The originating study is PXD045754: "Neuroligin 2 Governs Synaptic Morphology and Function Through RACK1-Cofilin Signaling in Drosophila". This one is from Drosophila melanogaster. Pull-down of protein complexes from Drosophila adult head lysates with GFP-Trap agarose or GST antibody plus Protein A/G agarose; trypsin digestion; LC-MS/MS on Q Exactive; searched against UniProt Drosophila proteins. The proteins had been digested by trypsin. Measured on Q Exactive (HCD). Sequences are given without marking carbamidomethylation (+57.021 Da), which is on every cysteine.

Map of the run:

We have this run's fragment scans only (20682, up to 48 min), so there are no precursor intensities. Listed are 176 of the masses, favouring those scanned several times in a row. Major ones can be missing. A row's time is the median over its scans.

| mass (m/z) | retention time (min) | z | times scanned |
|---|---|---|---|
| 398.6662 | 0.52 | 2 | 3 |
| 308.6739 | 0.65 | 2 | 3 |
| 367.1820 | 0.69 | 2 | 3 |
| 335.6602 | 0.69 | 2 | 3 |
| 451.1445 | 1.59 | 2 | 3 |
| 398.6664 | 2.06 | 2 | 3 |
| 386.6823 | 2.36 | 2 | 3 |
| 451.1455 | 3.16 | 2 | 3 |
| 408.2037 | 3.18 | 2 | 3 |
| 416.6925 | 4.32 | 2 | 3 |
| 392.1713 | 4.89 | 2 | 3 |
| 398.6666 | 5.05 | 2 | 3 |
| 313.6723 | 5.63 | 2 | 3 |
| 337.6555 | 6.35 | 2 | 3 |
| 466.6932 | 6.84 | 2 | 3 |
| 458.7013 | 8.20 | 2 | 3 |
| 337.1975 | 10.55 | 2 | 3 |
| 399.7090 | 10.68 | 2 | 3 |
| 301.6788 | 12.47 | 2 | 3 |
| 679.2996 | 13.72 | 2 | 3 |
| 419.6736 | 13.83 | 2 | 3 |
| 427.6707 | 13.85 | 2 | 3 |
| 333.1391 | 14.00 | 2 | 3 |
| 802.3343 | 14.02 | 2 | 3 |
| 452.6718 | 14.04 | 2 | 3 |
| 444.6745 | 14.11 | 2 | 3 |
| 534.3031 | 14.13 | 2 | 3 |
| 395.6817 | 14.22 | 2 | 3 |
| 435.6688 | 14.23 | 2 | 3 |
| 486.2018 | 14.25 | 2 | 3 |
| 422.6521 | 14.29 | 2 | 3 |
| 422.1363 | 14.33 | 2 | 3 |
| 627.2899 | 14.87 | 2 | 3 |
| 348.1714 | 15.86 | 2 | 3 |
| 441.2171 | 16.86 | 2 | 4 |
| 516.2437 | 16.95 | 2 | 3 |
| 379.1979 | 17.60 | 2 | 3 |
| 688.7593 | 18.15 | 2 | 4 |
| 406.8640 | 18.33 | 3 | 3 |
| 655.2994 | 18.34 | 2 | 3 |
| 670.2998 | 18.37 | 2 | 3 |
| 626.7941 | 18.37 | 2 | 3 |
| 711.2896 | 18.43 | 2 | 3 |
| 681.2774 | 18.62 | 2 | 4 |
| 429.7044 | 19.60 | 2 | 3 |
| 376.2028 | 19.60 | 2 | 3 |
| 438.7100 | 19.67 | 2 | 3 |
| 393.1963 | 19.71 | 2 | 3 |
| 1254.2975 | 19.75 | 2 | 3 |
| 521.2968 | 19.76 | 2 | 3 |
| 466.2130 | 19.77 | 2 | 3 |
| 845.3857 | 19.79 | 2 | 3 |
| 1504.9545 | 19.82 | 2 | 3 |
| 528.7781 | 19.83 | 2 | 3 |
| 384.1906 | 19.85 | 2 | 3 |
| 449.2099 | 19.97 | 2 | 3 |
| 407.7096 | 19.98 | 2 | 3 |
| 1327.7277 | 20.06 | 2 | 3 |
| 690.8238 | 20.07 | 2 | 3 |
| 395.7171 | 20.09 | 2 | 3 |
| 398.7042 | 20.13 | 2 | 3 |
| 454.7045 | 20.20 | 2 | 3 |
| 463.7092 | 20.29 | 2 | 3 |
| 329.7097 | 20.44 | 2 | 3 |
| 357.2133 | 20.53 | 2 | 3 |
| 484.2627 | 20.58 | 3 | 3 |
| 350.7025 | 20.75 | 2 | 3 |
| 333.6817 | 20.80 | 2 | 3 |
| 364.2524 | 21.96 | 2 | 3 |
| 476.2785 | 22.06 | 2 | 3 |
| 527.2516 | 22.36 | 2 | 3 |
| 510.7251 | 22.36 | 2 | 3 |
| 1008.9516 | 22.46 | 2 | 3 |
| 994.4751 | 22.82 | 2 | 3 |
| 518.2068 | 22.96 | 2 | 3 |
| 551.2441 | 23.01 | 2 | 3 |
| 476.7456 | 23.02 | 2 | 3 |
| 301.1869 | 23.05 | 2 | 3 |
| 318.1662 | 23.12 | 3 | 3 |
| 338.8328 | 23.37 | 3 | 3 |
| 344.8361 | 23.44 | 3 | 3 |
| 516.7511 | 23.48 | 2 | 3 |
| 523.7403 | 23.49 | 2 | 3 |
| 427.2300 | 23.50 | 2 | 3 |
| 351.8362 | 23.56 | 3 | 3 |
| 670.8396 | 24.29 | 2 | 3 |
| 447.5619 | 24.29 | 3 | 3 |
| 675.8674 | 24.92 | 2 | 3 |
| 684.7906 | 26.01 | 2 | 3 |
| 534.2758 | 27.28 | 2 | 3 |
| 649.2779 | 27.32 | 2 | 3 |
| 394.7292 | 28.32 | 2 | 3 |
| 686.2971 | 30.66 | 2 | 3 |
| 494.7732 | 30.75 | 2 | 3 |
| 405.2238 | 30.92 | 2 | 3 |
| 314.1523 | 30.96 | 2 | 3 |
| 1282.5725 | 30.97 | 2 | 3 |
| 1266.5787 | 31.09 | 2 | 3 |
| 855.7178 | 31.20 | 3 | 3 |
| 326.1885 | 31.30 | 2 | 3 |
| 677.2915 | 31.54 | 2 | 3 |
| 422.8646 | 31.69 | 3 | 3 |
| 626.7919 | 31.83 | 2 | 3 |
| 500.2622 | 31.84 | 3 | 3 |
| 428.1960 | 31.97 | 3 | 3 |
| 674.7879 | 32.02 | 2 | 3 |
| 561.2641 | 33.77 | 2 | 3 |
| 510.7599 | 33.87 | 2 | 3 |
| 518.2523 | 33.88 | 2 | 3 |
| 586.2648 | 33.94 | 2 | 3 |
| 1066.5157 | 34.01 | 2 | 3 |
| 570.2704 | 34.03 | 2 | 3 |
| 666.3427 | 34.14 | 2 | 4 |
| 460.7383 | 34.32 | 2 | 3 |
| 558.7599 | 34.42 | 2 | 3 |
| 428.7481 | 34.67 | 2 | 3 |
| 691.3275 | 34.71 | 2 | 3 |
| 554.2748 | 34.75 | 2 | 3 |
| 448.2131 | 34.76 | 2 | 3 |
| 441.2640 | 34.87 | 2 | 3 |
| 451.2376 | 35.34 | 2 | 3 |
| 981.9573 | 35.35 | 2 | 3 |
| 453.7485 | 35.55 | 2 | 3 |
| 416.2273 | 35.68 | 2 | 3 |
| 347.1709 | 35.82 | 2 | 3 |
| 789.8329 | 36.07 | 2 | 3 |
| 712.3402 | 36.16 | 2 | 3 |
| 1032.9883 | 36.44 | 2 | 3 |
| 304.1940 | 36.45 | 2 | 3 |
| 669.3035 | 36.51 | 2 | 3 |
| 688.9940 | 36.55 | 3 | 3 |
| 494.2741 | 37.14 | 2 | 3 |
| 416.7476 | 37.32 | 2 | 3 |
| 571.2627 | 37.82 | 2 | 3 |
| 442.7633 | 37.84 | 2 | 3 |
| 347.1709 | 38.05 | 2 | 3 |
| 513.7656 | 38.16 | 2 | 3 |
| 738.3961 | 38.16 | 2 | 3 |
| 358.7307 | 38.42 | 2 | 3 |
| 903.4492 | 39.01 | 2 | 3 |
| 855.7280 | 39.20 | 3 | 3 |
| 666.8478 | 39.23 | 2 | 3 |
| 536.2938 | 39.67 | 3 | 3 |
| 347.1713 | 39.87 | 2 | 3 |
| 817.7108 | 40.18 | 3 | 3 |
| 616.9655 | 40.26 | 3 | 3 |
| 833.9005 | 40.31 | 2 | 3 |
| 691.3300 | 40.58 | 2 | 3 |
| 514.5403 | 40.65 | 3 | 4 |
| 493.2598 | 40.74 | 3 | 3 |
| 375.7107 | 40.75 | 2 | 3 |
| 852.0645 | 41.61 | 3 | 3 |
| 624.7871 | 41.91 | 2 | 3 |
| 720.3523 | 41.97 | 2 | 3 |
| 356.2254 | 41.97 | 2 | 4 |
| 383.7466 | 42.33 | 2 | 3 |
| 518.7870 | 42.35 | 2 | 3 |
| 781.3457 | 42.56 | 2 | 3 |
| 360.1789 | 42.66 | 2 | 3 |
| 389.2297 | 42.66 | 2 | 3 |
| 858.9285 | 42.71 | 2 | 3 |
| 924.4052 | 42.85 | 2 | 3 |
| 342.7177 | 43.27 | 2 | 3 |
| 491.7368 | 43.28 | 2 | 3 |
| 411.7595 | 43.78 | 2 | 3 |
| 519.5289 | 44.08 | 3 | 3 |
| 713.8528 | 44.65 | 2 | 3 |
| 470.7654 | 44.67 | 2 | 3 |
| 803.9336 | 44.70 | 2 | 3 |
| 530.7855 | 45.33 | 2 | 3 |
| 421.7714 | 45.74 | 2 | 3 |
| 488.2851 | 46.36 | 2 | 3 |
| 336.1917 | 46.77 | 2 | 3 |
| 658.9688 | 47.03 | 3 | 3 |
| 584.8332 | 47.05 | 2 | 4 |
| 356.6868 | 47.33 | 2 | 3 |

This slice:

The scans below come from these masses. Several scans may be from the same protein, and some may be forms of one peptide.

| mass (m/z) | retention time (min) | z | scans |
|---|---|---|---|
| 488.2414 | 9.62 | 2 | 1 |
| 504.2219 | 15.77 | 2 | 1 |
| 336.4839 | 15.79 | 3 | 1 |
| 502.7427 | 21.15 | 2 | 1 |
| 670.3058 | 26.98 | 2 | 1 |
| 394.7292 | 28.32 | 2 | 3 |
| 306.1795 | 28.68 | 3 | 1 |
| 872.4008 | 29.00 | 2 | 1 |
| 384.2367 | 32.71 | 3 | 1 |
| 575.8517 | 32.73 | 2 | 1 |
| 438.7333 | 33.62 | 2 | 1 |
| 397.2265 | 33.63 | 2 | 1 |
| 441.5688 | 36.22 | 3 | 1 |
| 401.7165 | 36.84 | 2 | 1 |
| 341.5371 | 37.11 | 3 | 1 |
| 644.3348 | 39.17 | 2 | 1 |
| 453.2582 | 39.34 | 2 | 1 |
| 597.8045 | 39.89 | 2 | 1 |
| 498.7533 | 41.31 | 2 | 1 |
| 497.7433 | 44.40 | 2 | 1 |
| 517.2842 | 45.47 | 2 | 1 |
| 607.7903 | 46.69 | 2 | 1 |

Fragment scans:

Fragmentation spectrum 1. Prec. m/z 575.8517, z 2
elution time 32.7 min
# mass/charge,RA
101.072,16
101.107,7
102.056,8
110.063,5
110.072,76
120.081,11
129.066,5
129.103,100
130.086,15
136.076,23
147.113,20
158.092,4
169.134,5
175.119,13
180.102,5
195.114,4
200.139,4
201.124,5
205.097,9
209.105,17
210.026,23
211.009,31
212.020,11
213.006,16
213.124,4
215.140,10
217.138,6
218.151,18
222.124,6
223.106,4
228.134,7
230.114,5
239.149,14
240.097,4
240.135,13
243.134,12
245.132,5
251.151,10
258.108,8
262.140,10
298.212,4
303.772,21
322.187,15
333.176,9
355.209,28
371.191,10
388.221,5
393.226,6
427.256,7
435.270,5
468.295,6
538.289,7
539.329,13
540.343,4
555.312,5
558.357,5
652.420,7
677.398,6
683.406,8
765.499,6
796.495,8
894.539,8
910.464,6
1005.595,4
Candidate: KQELIALHAK (99%)
Marked peaks: Q immonium at 101.072 | a1 at 101.107 | E immonium at 102.056 | H immonium at 110.072 | y1-H2O at 129.103 | y1-NH3 at 130.086 | y1 at 147.113 | y2-H2O at 200.139 | y2-NH3 at 201.124 | y2 at 218.151 | b2-H2O at 239.149 | b2-NH3 at 240.135 | internal-LIA at 298.212 | internal-ALH at 322.187 | y3 at 355.209 | internal-QEL at 371.191 | internal-ALHA at 393.226 | internal-ELIA at 427.256 | internal-IALH at 435.270 | y4 at 468.295 | y5 at 539.329 | y6 at 652.420 | b6 at 683.406 | y7 at 765.499 | b7 at 796.495 | y8 at 894.539

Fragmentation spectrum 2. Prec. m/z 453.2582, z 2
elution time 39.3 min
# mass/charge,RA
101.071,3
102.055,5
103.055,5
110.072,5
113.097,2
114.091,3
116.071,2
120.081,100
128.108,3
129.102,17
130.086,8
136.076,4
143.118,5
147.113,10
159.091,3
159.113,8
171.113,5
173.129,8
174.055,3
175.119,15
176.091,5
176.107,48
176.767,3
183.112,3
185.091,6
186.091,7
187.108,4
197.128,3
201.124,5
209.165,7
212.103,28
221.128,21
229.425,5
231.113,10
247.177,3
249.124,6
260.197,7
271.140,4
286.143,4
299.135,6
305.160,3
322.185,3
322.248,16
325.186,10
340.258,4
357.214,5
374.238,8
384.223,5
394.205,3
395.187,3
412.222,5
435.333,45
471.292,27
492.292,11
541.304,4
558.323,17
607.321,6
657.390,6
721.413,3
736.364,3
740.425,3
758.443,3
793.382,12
Candidate: FTVSPNLK (99%)
Marked peaks: F immonium at 120.081 | y1-H2O at 129.102 | y1-NH3 at 130.086 | y1 at 147.113 | a2 at 221.128 | b2-H2O at 231.113 | b2 at 249.124 | y2 at 260.197 | internal-SPN at 299.135 | internal-PNL at 325.186 | y3-NH3 at 357.214 | y3 at 374.238 | internal-SPNL at 412.222 | y4 at 471.292 | y5-NH3 at 541.304 | y5 at 558.323 | y6 at 657.390 | y7-H2O at 740.425 | y7 at 758.443

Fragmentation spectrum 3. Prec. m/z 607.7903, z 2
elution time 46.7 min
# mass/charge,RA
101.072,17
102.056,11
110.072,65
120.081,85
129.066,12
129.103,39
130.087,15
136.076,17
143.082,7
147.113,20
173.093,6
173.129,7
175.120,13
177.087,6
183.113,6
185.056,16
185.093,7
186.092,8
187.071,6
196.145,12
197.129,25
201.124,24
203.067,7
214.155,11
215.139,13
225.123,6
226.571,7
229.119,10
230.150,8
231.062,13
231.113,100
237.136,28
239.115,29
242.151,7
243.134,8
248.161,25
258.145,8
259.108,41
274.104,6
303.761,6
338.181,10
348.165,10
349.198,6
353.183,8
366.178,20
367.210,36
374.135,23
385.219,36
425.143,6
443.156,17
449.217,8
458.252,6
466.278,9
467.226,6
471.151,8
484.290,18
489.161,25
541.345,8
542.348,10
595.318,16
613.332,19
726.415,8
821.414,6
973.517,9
Candidate: (pyro)-QFDDLEVHTK (99%)
Marked peaks: Q immonium at 101.072 | E immonium at 102.056 | H immonium at 110.072 | F immonium at 120.081 | y1-H2O at 129.103 | y1-NH3 at 130.087 | y1 at 147.113 | internal-DL-CO at 201.124 | internal-DD-CO at 203.067 | internal-LE-CO at 215.139 | internal-LE-H2O at 225.123 | internal-DL at 229.119 | y2-H2O at 230.150 | internal-DD at 231.062 | a2 at 231.113 | internal-VH at 237.136 | internal-HT at 239.115 | internal-LE at 243.134 | y2 at 248.161 | b2 at 259.108 | internal-VHT at 338.181 | internal-EVH-H2O at 348.165 | internal-EVH at 366.178 | y3-H2O at 367.210 | b3 at 374.135 | y3 at 385.219 | y4-H2O at 466.278 | internal-EVHT at 467.226 | b4-H2O at 471.151 | y4 at 484.290 | b4 at 489.161 | y5-H2O at 595.318 | y5 at 613.332 | y6 at 726.415

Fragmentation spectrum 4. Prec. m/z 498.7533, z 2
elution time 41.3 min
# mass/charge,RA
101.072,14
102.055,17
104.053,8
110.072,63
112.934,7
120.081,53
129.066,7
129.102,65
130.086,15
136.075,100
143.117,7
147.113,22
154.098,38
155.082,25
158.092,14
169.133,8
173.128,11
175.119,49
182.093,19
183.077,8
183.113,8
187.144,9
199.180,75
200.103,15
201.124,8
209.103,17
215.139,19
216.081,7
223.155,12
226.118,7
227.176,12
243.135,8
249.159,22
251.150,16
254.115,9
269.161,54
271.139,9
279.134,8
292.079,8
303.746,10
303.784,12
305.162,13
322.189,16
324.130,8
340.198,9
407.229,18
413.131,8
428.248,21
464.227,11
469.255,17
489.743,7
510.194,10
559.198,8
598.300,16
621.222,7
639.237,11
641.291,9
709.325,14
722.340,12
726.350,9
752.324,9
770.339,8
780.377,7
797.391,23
Candidate: QAAQEFFR (90%)
Marked peaks: a1 at 101.072 | E immonium at 102.055 | F immonium at 120.081 | y1-NH3 at 158.092 | y1 at 175.119 | b2-H2O at 182.093 | b2-NH3 at 183.077 | b2 at 200.103 | b3-NH3 at 254.115 | b3 at 271.139 | y2-NH3 at 305.162 | y2 at 322.189 | y3 at 469.255 | prec-H2O 2+ at 489.743 | y4 at 598.300 | y5-NH3 at 709.325 | y5 at 726.350 | y6-NH3 at 780.377 | y6 at 797.391

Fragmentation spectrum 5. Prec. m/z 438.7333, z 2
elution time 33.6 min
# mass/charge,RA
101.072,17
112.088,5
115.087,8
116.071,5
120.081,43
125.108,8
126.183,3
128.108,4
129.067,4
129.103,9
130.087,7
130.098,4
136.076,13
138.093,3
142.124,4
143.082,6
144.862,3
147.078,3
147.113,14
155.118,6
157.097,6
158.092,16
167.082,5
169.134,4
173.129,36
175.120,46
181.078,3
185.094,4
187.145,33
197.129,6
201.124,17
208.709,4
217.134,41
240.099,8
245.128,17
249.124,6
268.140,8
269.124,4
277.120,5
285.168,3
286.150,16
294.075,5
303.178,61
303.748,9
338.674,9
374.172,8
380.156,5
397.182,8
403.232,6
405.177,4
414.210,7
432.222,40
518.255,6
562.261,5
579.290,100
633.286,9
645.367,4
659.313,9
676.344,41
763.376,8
Candidate: LSPFEQR (99%)
Marked peaks: Q immonium at 101.072 | R-NH3 immonium at 112.088 | F immonium at 120.081 | internal-SP-CO at 157.097 | y1-NH3 at 158.092 | internal-SP-H2O at 167.082 | a2 at 173.129 | y1 at 175.120 | internal-SP at 185.094 | b2 at 201.124 | internal-PF-CO at 217.134 | internal-PF at 245.128 | internal-FE-CO at 249.124 | internal-FE at 277.120 | y2-H2O at 285.168 | y2-NH3 at 286.150 | y2 at 303.178 | y5 2+ at 338.674 | internal-PFE at 374.172 | internal-FEQ at 405.177 | y3-H2O at 414.210 | y3 at 432.222 | y4-NH3 at 562.261 | y4 at 579.290 | y5-NH3 at 659.313 | y5 at 676.344 | y6 at 763.376

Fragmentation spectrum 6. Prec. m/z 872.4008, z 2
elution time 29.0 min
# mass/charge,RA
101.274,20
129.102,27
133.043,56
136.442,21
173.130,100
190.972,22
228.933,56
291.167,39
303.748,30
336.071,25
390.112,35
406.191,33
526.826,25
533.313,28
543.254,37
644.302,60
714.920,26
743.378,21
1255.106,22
Candidate: SICGGDSGGPLVTHDGSK (90%)
Marked peaks: y1-H2O at 129.102 | C(cam) immonium at 133.043 | a2 at 173.130 | y3 at 291.167 | internal-CGGD at 390.112 | y4 at 406.191 | y5 at 543.254 | y6 at 644.302

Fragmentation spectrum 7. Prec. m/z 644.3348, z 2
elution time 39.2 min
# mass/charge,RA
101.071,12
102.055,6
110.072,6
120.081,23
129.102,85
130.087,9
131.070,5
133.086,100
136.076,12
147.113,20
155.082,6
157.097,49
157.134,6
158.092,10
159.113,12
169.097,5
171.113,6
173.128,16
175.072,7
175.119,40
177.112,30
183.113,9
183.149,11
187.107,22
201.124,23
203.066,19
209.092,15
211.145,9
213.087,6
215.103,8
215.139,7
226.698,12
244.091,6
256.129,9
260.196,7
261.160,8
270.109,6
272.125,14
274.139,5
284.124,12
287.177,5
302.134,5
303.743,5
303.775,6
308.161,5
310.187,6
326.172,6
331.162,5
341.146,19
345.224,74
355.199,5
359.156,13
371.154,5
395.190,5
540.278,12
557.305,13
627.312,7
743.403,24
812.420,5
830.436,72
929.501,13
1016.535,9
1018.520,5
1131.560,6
Candidate: GVDSVSVSPDGLR (90%)
Marked peaks: a2 at 129.102 | b2 at 157.097 | y1-NH3 at 158.092 | internal-SV-CO at 159.113 | internal-SV-H2O at 169.097 | internal-GL at 171.113 | internal-DS-CO at 175.072 | y1 at 175.119 | internal-SV at 187.107 | internal-DS at 203.066 | internal-PD at 213.087 | internal-VD at 215.103 | internal-SVS-H2O at 256.129 | internal-PDG at 270.109 | b3 at 272.125 | internal-SVS at 274.139 | internal-VDS-H2O at 284.124 | internal-VDS at 302.134 | a4 at 331.162 | b4-H2O at 341.146 | y3 at 345.224 | b4 at 359.156 | y5-NH3 at 540.278 | y5 at 557.305 | y6-NH3 at 627.312 | y7 at 743.403 | y8-H2O at 812.420 | y8 at 830.436 | y9 at 929.501 | y10 at 1016.535 | y11 at 1131.560

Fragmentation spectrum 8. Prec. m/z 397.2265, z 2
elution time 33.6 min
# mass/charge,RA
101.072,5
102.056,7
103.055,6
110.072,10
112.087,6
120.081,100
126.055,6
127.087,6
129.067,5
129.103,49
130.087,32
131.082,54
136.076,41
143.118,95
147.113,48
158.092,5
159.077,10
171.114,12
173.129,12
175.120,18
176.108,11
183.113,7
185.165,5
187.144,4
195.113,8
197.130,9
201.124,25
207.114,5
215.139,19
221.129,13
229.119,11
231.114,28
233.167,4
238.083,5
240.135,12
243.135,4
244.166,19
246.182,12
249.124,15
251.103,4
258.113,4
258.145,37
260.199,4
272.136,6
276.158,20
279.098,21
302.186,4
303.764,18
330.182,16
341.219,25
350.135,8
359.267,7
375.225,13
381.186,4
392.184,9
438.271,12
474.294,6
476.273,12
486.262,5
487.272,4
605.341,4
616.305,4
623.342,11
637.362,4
Candidate: AVFTVEK (80%)
Marked peaks: E immonium at 102.056 | F immonium at 120.081 | y1-H2O at 129.103 | y1-NH3 at 130.087 | a2 at 143.118 | y1 at 147.113 | b2 at 171.114 | y2-H2O at 258.145 | y2 at 276.158 | y3 at 375.225 | y4 at 476.273 | y5 at 623.342

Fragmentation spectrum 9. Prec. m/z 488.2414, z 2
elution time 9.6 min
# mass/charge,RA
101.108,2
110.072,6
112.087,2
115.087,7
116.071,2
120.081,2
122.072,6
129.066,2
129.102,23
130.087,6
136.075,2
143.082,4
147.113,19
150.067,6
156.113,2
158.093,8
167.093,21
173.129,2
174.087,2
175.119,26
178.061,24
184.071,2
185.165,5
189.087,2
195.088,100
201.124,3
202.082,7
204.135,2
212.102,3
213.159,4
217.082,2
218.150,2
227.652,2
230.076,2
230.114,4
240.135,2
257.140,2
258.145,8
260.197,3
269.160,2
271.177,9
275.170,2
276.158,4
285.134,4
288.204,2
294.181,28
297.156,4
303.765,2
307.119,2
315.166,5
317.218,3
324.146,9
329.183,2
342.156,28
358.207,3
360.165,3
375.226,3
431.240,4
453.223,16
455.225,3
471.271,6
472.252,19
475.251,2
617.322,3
Candidate: AASEAAEQAK (90%)
Marked peaks: K immonium at 101.108 | a2 at 115.087 | y1-H2O at 129.102 | y1-NH3 at 130.087 | b2 at 143.082 | y1 at 147.113 | y2-NH3 at 201.124 | b3-H2O at 212.102 | y2 at 218.150 | b3 at 230.114 | y3-NH3 at 329.183 | y4 at 475.251 | y6 at 617.322

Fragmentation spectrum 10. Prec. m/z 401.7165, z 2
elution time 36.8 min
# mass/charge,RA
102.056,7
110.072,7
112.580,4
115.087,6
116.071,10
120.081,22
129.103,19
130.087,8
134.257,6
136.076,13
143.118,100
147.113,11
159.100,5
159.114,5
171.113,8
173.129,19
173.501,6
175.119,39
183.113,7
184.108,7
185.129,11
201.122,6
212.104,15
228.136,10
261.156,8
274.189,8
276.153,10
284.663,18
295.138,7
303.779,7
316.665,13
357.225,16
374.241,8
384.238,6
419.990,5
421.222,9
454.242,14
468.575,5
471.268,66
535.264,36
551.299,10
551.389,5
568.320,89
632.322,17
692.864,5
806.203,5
Candidate: GLPNM(ox)VR (99%)
Marked peaks: a2 at 143.118 | b2 at 171.113 | y1 at 175.119 | y2 at 274.189 | y5-CH4SO 2+ at 284.663 | y5 2+ at 316.665 | y3-CH4SO at 357.225 | y3 at 421.222 | y4-CH4SO at 471.268 | y4 at 535.264 | y5-CH4SO at 568.320 | y5 at 632.322

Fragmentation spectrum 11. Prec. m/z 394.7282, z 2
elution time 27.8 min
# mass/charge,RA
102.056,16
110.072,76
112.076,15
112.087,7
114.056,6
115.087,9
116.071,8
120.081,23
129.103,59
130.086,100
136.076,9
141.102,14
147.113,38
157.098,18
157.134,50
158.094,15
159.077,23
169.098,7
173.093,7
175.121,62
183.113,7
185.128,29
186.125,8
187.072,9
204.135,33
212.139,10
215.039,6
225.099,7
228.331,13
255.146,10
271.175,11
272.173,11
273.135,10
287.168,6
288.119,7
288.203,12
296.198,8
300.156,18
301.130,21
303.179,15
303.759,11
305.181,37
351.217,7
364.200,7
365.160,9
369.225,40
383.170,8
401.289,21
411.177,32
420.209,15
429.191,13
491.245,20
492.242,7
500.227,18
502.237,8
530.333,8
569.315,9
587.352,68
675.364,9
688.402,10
Candidate: LALADTGK (99%)
Marked peaks: y1-H2O at 129.103 | y1-NH3 at 130.086 | y1 at 147.113 | a2 at 157.134 | b2 at 185.128 | y2-H2O at 186.125 | y2 at 204.135 | y3-H2O at 287.168 | internal-ADT at 288.119 | internal-LAD at 300.156 | y3 at 305.181 | y4 at 420.209 | y5 at 491.245 | y7 at 675.364

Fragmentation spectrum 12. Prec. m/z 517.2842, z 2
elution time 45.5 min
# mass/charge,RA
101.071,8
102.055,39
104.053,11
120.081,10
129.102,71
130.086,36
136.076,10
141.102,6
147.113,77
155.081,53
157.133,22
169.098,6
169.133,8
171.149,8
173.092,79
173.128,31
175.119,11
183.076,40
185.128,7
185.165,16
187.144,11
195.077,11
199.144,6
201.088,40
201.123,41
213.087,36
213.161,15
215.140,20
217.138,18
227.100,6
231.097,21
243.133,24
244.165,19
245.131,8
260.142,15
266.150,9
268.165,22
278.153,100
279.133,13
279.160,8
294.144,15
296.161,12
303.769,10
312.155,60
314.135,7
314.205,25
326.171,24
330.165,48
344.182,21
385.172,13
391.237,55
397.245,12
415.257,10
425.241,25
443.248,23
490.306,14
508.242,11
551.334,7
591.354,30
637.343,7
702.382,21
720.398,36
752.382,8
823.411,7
Candidate: EAIETVIMK (99%)
Marked peaks: a1 at 102.055 | M immonium at 104.053 | y1-H2O at 129.102 | y1-NH3 at 130.086 | y1 at 147.113 | a2 at 173.092 | b2-H2O at 183.076 | b2 at 201.088 | y2-H2O at 260.142 | y2 at 278.153 | b3-H2O at 296.161 | internal-ETV-H2O at 312.155 | internal-TVI at 314.205 | internal-IET-H2O at 326.171 | internal-ETV at 330.165 | internal-IET at 344.182 | y3 at 391.237 | internal-IETV at 443.248 | y4 at 490.306 | y5 at 591.354 | y6-H2O at 702.382 | y6 at 720.398

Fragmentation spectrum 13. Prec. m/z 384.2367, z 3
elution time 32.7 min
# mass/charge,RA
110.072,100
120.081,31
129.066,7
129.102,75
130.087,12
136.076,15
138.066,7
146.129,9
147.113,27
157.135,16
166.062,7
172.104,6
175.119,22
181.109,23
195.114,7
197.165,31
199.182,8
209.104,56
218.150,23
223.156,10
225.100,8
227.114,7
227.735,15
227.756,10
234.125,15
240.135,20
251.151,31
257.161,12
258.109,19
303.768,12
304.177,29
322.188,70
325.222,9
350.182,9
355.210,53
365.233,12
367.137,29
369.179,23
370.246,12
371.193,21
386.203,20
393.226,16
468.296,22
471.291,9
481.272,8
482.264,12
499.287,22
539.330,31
Same neutral mass as scan 1, at another charge and at about the same time. Recurring here: that scan's y1, y2, y3, y4 and y5.
Candidate: KQELIALHAK (99%)
Marked peaks: H immonium at 110.072 | b2-H2O 2+ at 120.081 | y1-H2O at 129.102 | y1-NH3 at 130.087 | y1 at 147.113 | y2 at 218.150 | b2-NH3 at 240.135 | b2 at 257.161 | internal-ALH at 322.188 | y3 at 355.210 | b3-NH3 at 369.179 | internal-QEL at 371.193 | b3 at 386.203 | internal-ALHA at 393.226 | y4 at 468.296 | a4 at 471.291 | b4-H2O at 481.272 | b4-NH3 at 482.264 | b4 at 499.287 | y5 at 539.330

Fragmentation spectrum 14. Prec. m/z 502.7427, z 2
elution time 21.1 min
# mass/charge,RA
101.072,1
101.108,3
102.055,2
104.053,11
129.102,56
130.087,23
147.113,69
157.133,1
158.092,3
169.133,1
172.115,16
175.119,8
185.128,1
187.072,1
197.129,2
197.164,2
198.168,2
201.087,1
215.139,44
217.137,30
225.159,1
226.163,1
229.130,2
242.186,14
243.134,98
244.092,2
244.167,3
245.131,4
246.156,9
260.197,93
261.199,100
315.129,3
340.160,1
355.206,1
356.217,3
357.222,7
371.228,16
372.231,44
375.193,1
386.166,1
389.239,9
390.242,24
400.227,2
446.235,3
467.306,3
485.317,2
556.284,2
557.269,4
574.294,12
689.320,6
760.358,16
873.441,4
Candidate: MLADQAEAR (99%)
Marked peaks: Q immonium at 101.072 | E immonium at 102.055 | M immonium at 104.053 | y1-NH3 at 158.092 | y1 at 175.119 | a2 at 217.137 | y2-NH3 at 229.130 | b2 at 245.131 | y2 at 246.156 | y4 at 446.235 | y5-H2O at 556.284 | y5-NH3 at 557.269 | y5 at 574.294 | y6 at 689.320 | y7 at 760.358 | y8 at 873.441

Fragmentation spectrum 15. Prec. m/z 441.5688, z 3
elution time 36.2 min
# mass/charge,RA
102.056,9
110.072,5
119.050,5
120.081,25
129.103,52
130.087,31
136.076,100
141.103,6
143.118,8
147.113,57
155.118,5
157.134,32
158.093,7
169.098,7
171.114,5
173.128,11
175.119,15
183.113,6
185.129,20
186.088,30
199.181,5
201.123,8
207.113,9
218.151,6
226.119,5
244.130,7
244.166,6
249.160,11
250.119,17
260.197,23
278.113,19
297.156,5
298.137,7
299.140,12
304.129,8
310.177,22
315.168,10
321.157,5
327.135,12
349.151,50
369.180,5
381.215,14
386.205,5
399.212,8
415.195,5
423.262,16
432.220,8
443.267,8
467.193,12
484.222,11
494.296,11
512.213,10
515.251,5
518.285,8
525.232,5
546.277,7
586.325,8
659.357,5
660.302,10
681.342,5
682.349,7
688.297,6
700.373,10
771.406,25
Candidate: KDAAENSLIAYK (99%)
Marked peaks: E immonium at 102.056 | y1-H2O at 129.103 | y1-NH3 at 130.087 | Y immonium at 136.076 | y1 at 147.113 | b2-H2O at 226.119 | b2 at 244.130 | b3-H2O at 297.156 | b3-NH3 at 298.137 | y2 at 310.177 | b3 at 315.168 | b4-NH3 at 369.180 | y3 at 381.215 | b4 at 386.205 | y4 at 494.296 | b5 at 515.251

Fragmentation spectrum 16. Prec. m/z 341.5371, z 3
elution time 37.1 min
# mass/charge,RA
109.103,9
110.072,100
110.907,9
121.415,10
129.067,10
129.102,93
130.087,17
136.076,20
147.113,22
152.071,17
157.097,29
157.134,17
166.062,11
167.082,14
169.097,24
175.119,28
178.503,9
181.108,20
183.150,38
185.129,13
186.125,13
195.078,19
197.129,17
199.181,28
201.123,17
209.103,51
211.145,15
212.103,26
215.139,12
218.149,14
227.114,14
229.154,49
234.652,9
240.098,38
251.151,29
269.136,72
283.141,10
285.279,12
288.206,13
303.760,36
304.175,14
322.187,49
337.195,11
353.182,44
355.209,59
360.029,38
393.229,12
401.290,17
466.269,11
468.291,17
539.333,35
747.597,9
Relative to scan 13, this peptide measures about 128.10 Da lighter. The peaks in common include that scan's y1, y2, y3, y4 and y5.
Candidate: QELIALHAK (99%)
Marked peaks: H immonium at 110.072 | y1-H2O at 129.102 | y1-NH3 at 130.087 | y1 at 147.113 | y2-NH3 at 201.123 | y2 at 218.149 | y4 2+ at 234.652 | b2-H2O at 240.098 | internal-ALH at 322.187 | b3-H2O at 353.182 | y3 at 355.209 | b4-H2O at 466.269 | y4 at 468.291 | y5 at 539.333

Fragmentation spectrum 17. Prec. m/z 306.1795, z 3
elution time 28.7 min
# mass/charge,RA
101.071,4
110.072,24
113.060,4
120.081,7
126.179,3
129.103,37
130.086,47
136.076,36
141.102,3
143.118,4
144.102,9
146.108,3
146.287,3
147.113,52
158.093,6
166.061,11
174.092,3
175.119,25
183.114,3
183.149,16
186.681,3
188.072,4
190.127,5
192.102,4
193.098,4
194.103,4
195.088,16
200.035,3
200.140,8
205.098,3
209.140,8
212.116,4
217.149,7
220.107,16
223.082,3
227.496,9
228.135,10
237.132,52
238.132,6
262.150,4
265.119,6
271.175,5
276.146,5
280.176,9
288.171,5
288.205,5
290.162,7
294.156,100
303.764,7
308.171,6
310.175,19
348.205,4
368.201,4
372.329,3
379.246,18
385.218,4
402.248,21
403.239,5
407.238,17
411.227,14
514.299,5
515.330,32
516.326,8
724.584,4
Candidate: VHGIVTYK (99%)
Marked peaks: H immonium at 110.072 | y1-H2O at 129.103 | y1-NH3 at 130.086 | Y immonium at 136.076 | y1 at 147.113 | internal-HG at 195.088 | a2 at 209.140 | b2 at 237.132 | internal-TY at 265.119 | b3-H2O at 276.146 | b3 at 294.156 | internal-HGI at 308.171 | y2 at 310.175 | a4 at 379.246 | b4 at 407.238 | y3 at 411.227

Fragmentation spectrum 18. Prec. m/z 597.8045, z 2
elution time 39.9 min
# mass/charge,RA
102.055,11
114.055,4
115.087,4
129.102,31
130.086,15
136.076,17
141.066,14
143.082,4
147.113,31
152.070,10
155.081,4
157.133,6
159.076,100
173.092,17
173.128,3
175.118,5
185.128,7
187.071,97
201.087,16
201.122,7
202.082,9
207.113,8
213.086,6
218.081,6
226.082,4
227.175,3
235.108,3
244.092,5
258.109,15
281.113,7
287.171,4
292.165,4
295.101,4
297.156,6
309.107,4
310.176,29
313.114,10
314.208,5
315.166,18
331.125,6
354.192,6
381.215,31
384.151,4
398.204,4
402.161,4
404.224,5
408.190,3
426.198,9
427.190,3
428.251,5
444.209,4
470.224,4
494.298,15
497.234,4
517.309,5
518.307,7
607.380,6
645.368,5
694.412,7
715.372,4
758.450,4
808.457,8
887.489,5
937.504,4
Compared with scan 15, the neutral mass is about 128.09 Da lighter. The peaks in common include that scan's y1, y2, y3 and y4. Moved by the same mass: scan 15's b3 to 187.071 (b2 here), b4 to 258.109 (b3 here).
Candidate: DAAENSLIAYK (99%)
Marked peaks: E immonium at 102.055 | internal-AA-CO at 115.087 | y1-H2O at 129.102 | y1-NH3 at 130.086 | Y immonium at 136.076 | internal-AA at 143.082 | y1 at 147.113 | internal-IA-CO at 157.133 | a2 at 159.076 | internal-AE-CO at 173.092 | internal-SL-CO at 173.128 | internal-IA at 185.128 | b2 at 187.071 | internal-AE at 201.087 | internal-SL at 201.122 | internal-NS at 202.082 | internal-AY-CO at 207.113 | internal-EN-H2O at 226.082 | internal-LI at 227.175 | internal-AY at 235.108 | internal-EN at 244.092 | b3 at 258.109 | y2-H2O at 292.165 | internal-NSL-H2O at 297.156 | y2 at 310.176 | internal-ENS-H2O at 313.114 | internal-SLI at 314.208 | internal-NSL at 315.166 | internal-ENS at 331.125 | y3 at 381.215 | internal-AENS at 402.161 | internal-NSLI at 428.251 | internal-ENSL at 444.209 | y4 at 494.298 | y5 at 607.380 | y6 at 694.412 | y7 at 808.457 | y8 at 937.504

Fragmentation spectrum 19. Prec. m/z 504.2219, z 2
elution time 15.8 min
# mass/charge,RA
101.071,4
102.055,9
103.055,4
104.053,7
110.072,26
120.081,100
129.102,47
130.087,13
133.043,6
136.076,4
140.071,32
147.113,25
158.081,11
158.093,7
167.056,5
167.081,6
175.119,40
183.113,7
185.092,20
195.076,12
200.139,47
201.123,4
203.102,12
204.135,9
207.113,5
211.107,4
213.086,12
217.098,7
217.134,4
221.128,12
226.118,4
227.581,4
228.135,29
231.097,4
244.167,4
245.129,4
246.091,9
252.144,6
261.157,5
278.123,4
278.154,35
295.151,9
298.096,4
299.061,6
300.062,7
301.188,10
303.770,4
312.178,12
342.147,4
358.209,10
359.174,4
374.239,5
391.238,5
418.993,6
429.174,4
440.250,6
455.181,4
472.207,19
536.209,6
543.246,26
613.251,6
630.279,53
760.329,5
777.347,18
Candidate: ETFSACHR (99%)
Marked peaks: a1 at 102.055 | H immonium at 110.072 | F immonium at 120.081 | C(cam) immonium at 133.043 | y1-NH3 at 158.093 | y1 at 175.119 | a2 at 203.102 | b2-H2O at 213.086 | b2 at 231.097 | y2-NH3 at 295.151 | internal-CH at 298.096 | y2 at 312.178 | y3-NH3 at 455.181 | y3 at 472.207 | y4 at 543.246 | y5-NH3 at 613.251 | y5 at 630.279 | y6 at 777.347

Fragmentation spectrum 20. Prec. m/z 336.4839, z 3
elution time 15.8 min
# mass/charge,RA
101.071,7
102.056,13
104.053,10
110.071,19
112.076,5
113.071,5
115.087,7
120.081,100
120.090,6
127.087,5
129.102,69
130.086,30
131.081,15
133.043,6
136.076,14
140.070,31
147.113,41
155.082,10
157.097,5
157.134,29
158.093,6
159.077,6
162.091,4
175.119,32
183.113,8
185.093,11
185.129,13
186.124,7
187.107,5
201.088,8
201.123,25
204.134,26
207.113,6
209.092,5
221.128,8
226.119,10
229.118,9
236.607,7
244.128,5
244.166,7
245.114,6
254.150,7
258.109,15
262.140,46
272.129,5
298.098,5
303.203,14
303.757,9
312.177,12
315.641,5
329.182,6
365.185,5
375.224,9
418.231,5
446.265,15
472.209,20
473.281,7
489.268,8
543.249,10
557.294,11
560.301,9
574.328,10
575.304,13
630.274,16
Same neutral mass as scan 19, in a different charge state and at about the same time. The peaks in common include that scan's y1, y2, y3, y4 and y5.
Candidate: ETFSACHR (98%)
Marked peaks: a1 at 102.056 | H immonium at 110.071 | F immonium at 120.081 | C(cam) immonium at 133.043 | y1-NH3 at 158.093 | y1 at 175.119 | y3 2+ at 236.607 | y4 2+ at 272.129 | y2 at 312.177 | y5 2+ at 315.641 | y3 at 472.209 | y4 at 543.249 | y5 at 630.274

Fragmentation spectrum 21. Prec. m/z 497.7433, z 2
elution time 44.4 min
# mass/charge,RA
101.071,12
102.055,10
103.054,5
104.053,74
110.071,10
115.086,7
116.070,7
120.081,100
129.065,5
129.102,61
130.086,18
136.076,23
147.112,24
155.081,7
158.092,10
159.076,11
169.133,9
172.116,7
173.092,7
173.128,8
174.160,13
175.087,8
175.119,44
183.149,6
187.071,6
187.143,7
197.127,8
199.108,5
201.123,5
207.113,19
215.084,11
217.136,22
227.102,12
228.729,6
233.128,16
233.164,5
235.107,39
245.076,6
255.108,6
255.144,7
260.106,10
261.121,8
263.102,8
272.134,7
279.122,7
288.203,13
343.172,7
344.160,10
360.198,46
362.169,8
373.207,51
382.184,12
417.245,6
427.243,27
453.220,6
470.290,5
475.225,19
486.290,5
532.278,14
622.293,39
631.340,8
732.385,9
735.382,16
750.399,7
Candidate: GAMLFDANR (99%)
Marked peaks: a2 at 101.071 | M immonium at 104.053 | F immonium at 120.081 | b2 at 129.065 | y1-NH3 at 158.092 | y1 at 175.119 | b3 at 260.106 | y2-NH3 at 272.134 | y3-NH3 at 343.172 | y3 at 360.198 | y4 at 475.225 | y5 at 622.293 | y6 at 735.382

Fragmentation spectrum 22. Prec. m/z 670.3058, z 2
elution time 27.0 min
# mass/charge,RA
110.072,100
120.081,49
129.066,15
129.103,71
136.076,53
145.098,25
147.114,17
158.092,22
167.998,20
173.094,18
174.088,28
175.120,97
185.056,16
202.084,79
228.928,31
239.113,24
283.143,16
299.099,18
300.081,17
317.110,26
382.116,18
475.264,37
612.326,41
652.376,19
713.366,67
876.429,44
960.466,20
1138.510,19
Candidate: NSDFYTHNSVR (99%)
Marked peaks: H immonium at 110.072 | F immonium at 120.081 | Y immonium at 136.076 | y1-NH3 at 158.092 | a2 at 174.088 | y1 at 175.120 | b2-NH3 at 185.056 | b2 at 202.084 | internal-TH at 239.113 | b3-H2O at 299.099 | b3-NH3 at 300.081 | b3 at 317.110 | y4 at 475.264 | y5 at 612.326 | y6 at 713.366 | y7 at 876.429 | y9 at 1138.510

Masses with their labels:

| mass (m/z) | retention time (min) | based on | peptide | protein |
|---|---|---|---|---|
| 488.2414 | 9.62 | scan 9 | AASEAAEQAK | beta-Spec |
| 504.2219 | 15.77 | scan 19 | ETFSACHR | pr |
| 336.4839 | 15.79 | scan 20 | ETFSACHR | pr |
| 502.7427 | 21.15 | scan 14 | MLADQAEAR | RpL19 |
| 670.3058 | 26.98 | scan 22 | NSDFYTHNSVR | CanA-14F (or a close relative) |
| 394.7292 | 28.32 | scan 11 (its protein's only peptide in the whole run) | LALADTGK | atl (rests on one peptide) |
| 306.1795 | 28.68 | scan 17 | VHGIVTYK | UQCR-Q |
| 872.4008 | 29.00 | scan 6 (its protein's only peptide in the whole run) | SICGGDSGGPLVTHDGSK | Jon25Biii (rests on one peptide) |
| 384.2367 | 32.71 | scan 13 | KQELIALHAK | RpL19 |
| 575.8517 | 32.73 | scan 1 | KQELIALHAK | RpL19 |
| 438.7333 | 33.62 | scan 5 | LSPFEQR | UQCR-Q |
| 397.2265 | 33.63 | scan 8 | AVFTVEK (uncertain) | Scot, if the peptide is right |
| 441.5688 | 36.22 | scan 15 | KDAAENSLIAYK | 14-3-3epsilon |
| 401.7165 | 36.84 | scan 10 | GLPNM(ox)VR | UQCR-Q |
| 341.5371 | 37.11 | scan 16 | QELIALHAK | RpL19 |
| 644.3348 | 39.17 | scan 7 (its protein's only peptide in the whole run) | GVDSVSVSPDGLR | CG6724 (rests on one peptide) |
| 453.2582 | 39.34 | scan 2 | FTVSPNLK | Scot |
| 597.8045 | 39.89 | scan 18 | DAAENSLIAYK | 14-3-3epsilon |
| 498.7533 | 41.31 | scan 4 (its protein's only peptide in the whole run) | QAAQEFFR | U2A (rests on one peptide) |
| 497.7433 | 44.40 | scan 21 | GAMLFDANR | beta-Spec |
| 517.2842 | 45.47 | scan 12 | EAIETVIMK | pr |
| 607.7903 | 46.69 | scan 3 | (pyro)-QFDDLEVHTK | beta-Spec |

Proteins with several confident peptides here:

- Scans 1, 13, 14 and 16: 3 peptides of Large ribosomal subunit protein eL19 (RpL19, P36241). These scans cover residues 154-162 and 181-190 of its 203 residues.
- Scans 3, 9 and 21: 3 peptides of Spectrin beta chain (beta-Spec, Q00963). These scans cover residues 1361-1370, 1373-1381 and 2111-2120 of its 2291 residues.
- Scans 5, 10 and 17: 3 peptides of Cytochrome b-c1 complex subunit 8 (UQCR-Q, Q9VVH5). These scans cover residues 18-32 and 41-47 of its 89 residues.
- Scans 12, 19 and 20: 2 peptides of 6-pyruvoyl tetrahydrobiopterin synthase (pr, P48611). These scans cover residues 13-20 and 73-81 of its 168 residues.
- Scans 15 and 18: 2 peptides of 14-3-3 protein epsilon (14-3-3epsilon, P92177). These scans cover residues 142-153 of its 262 residues.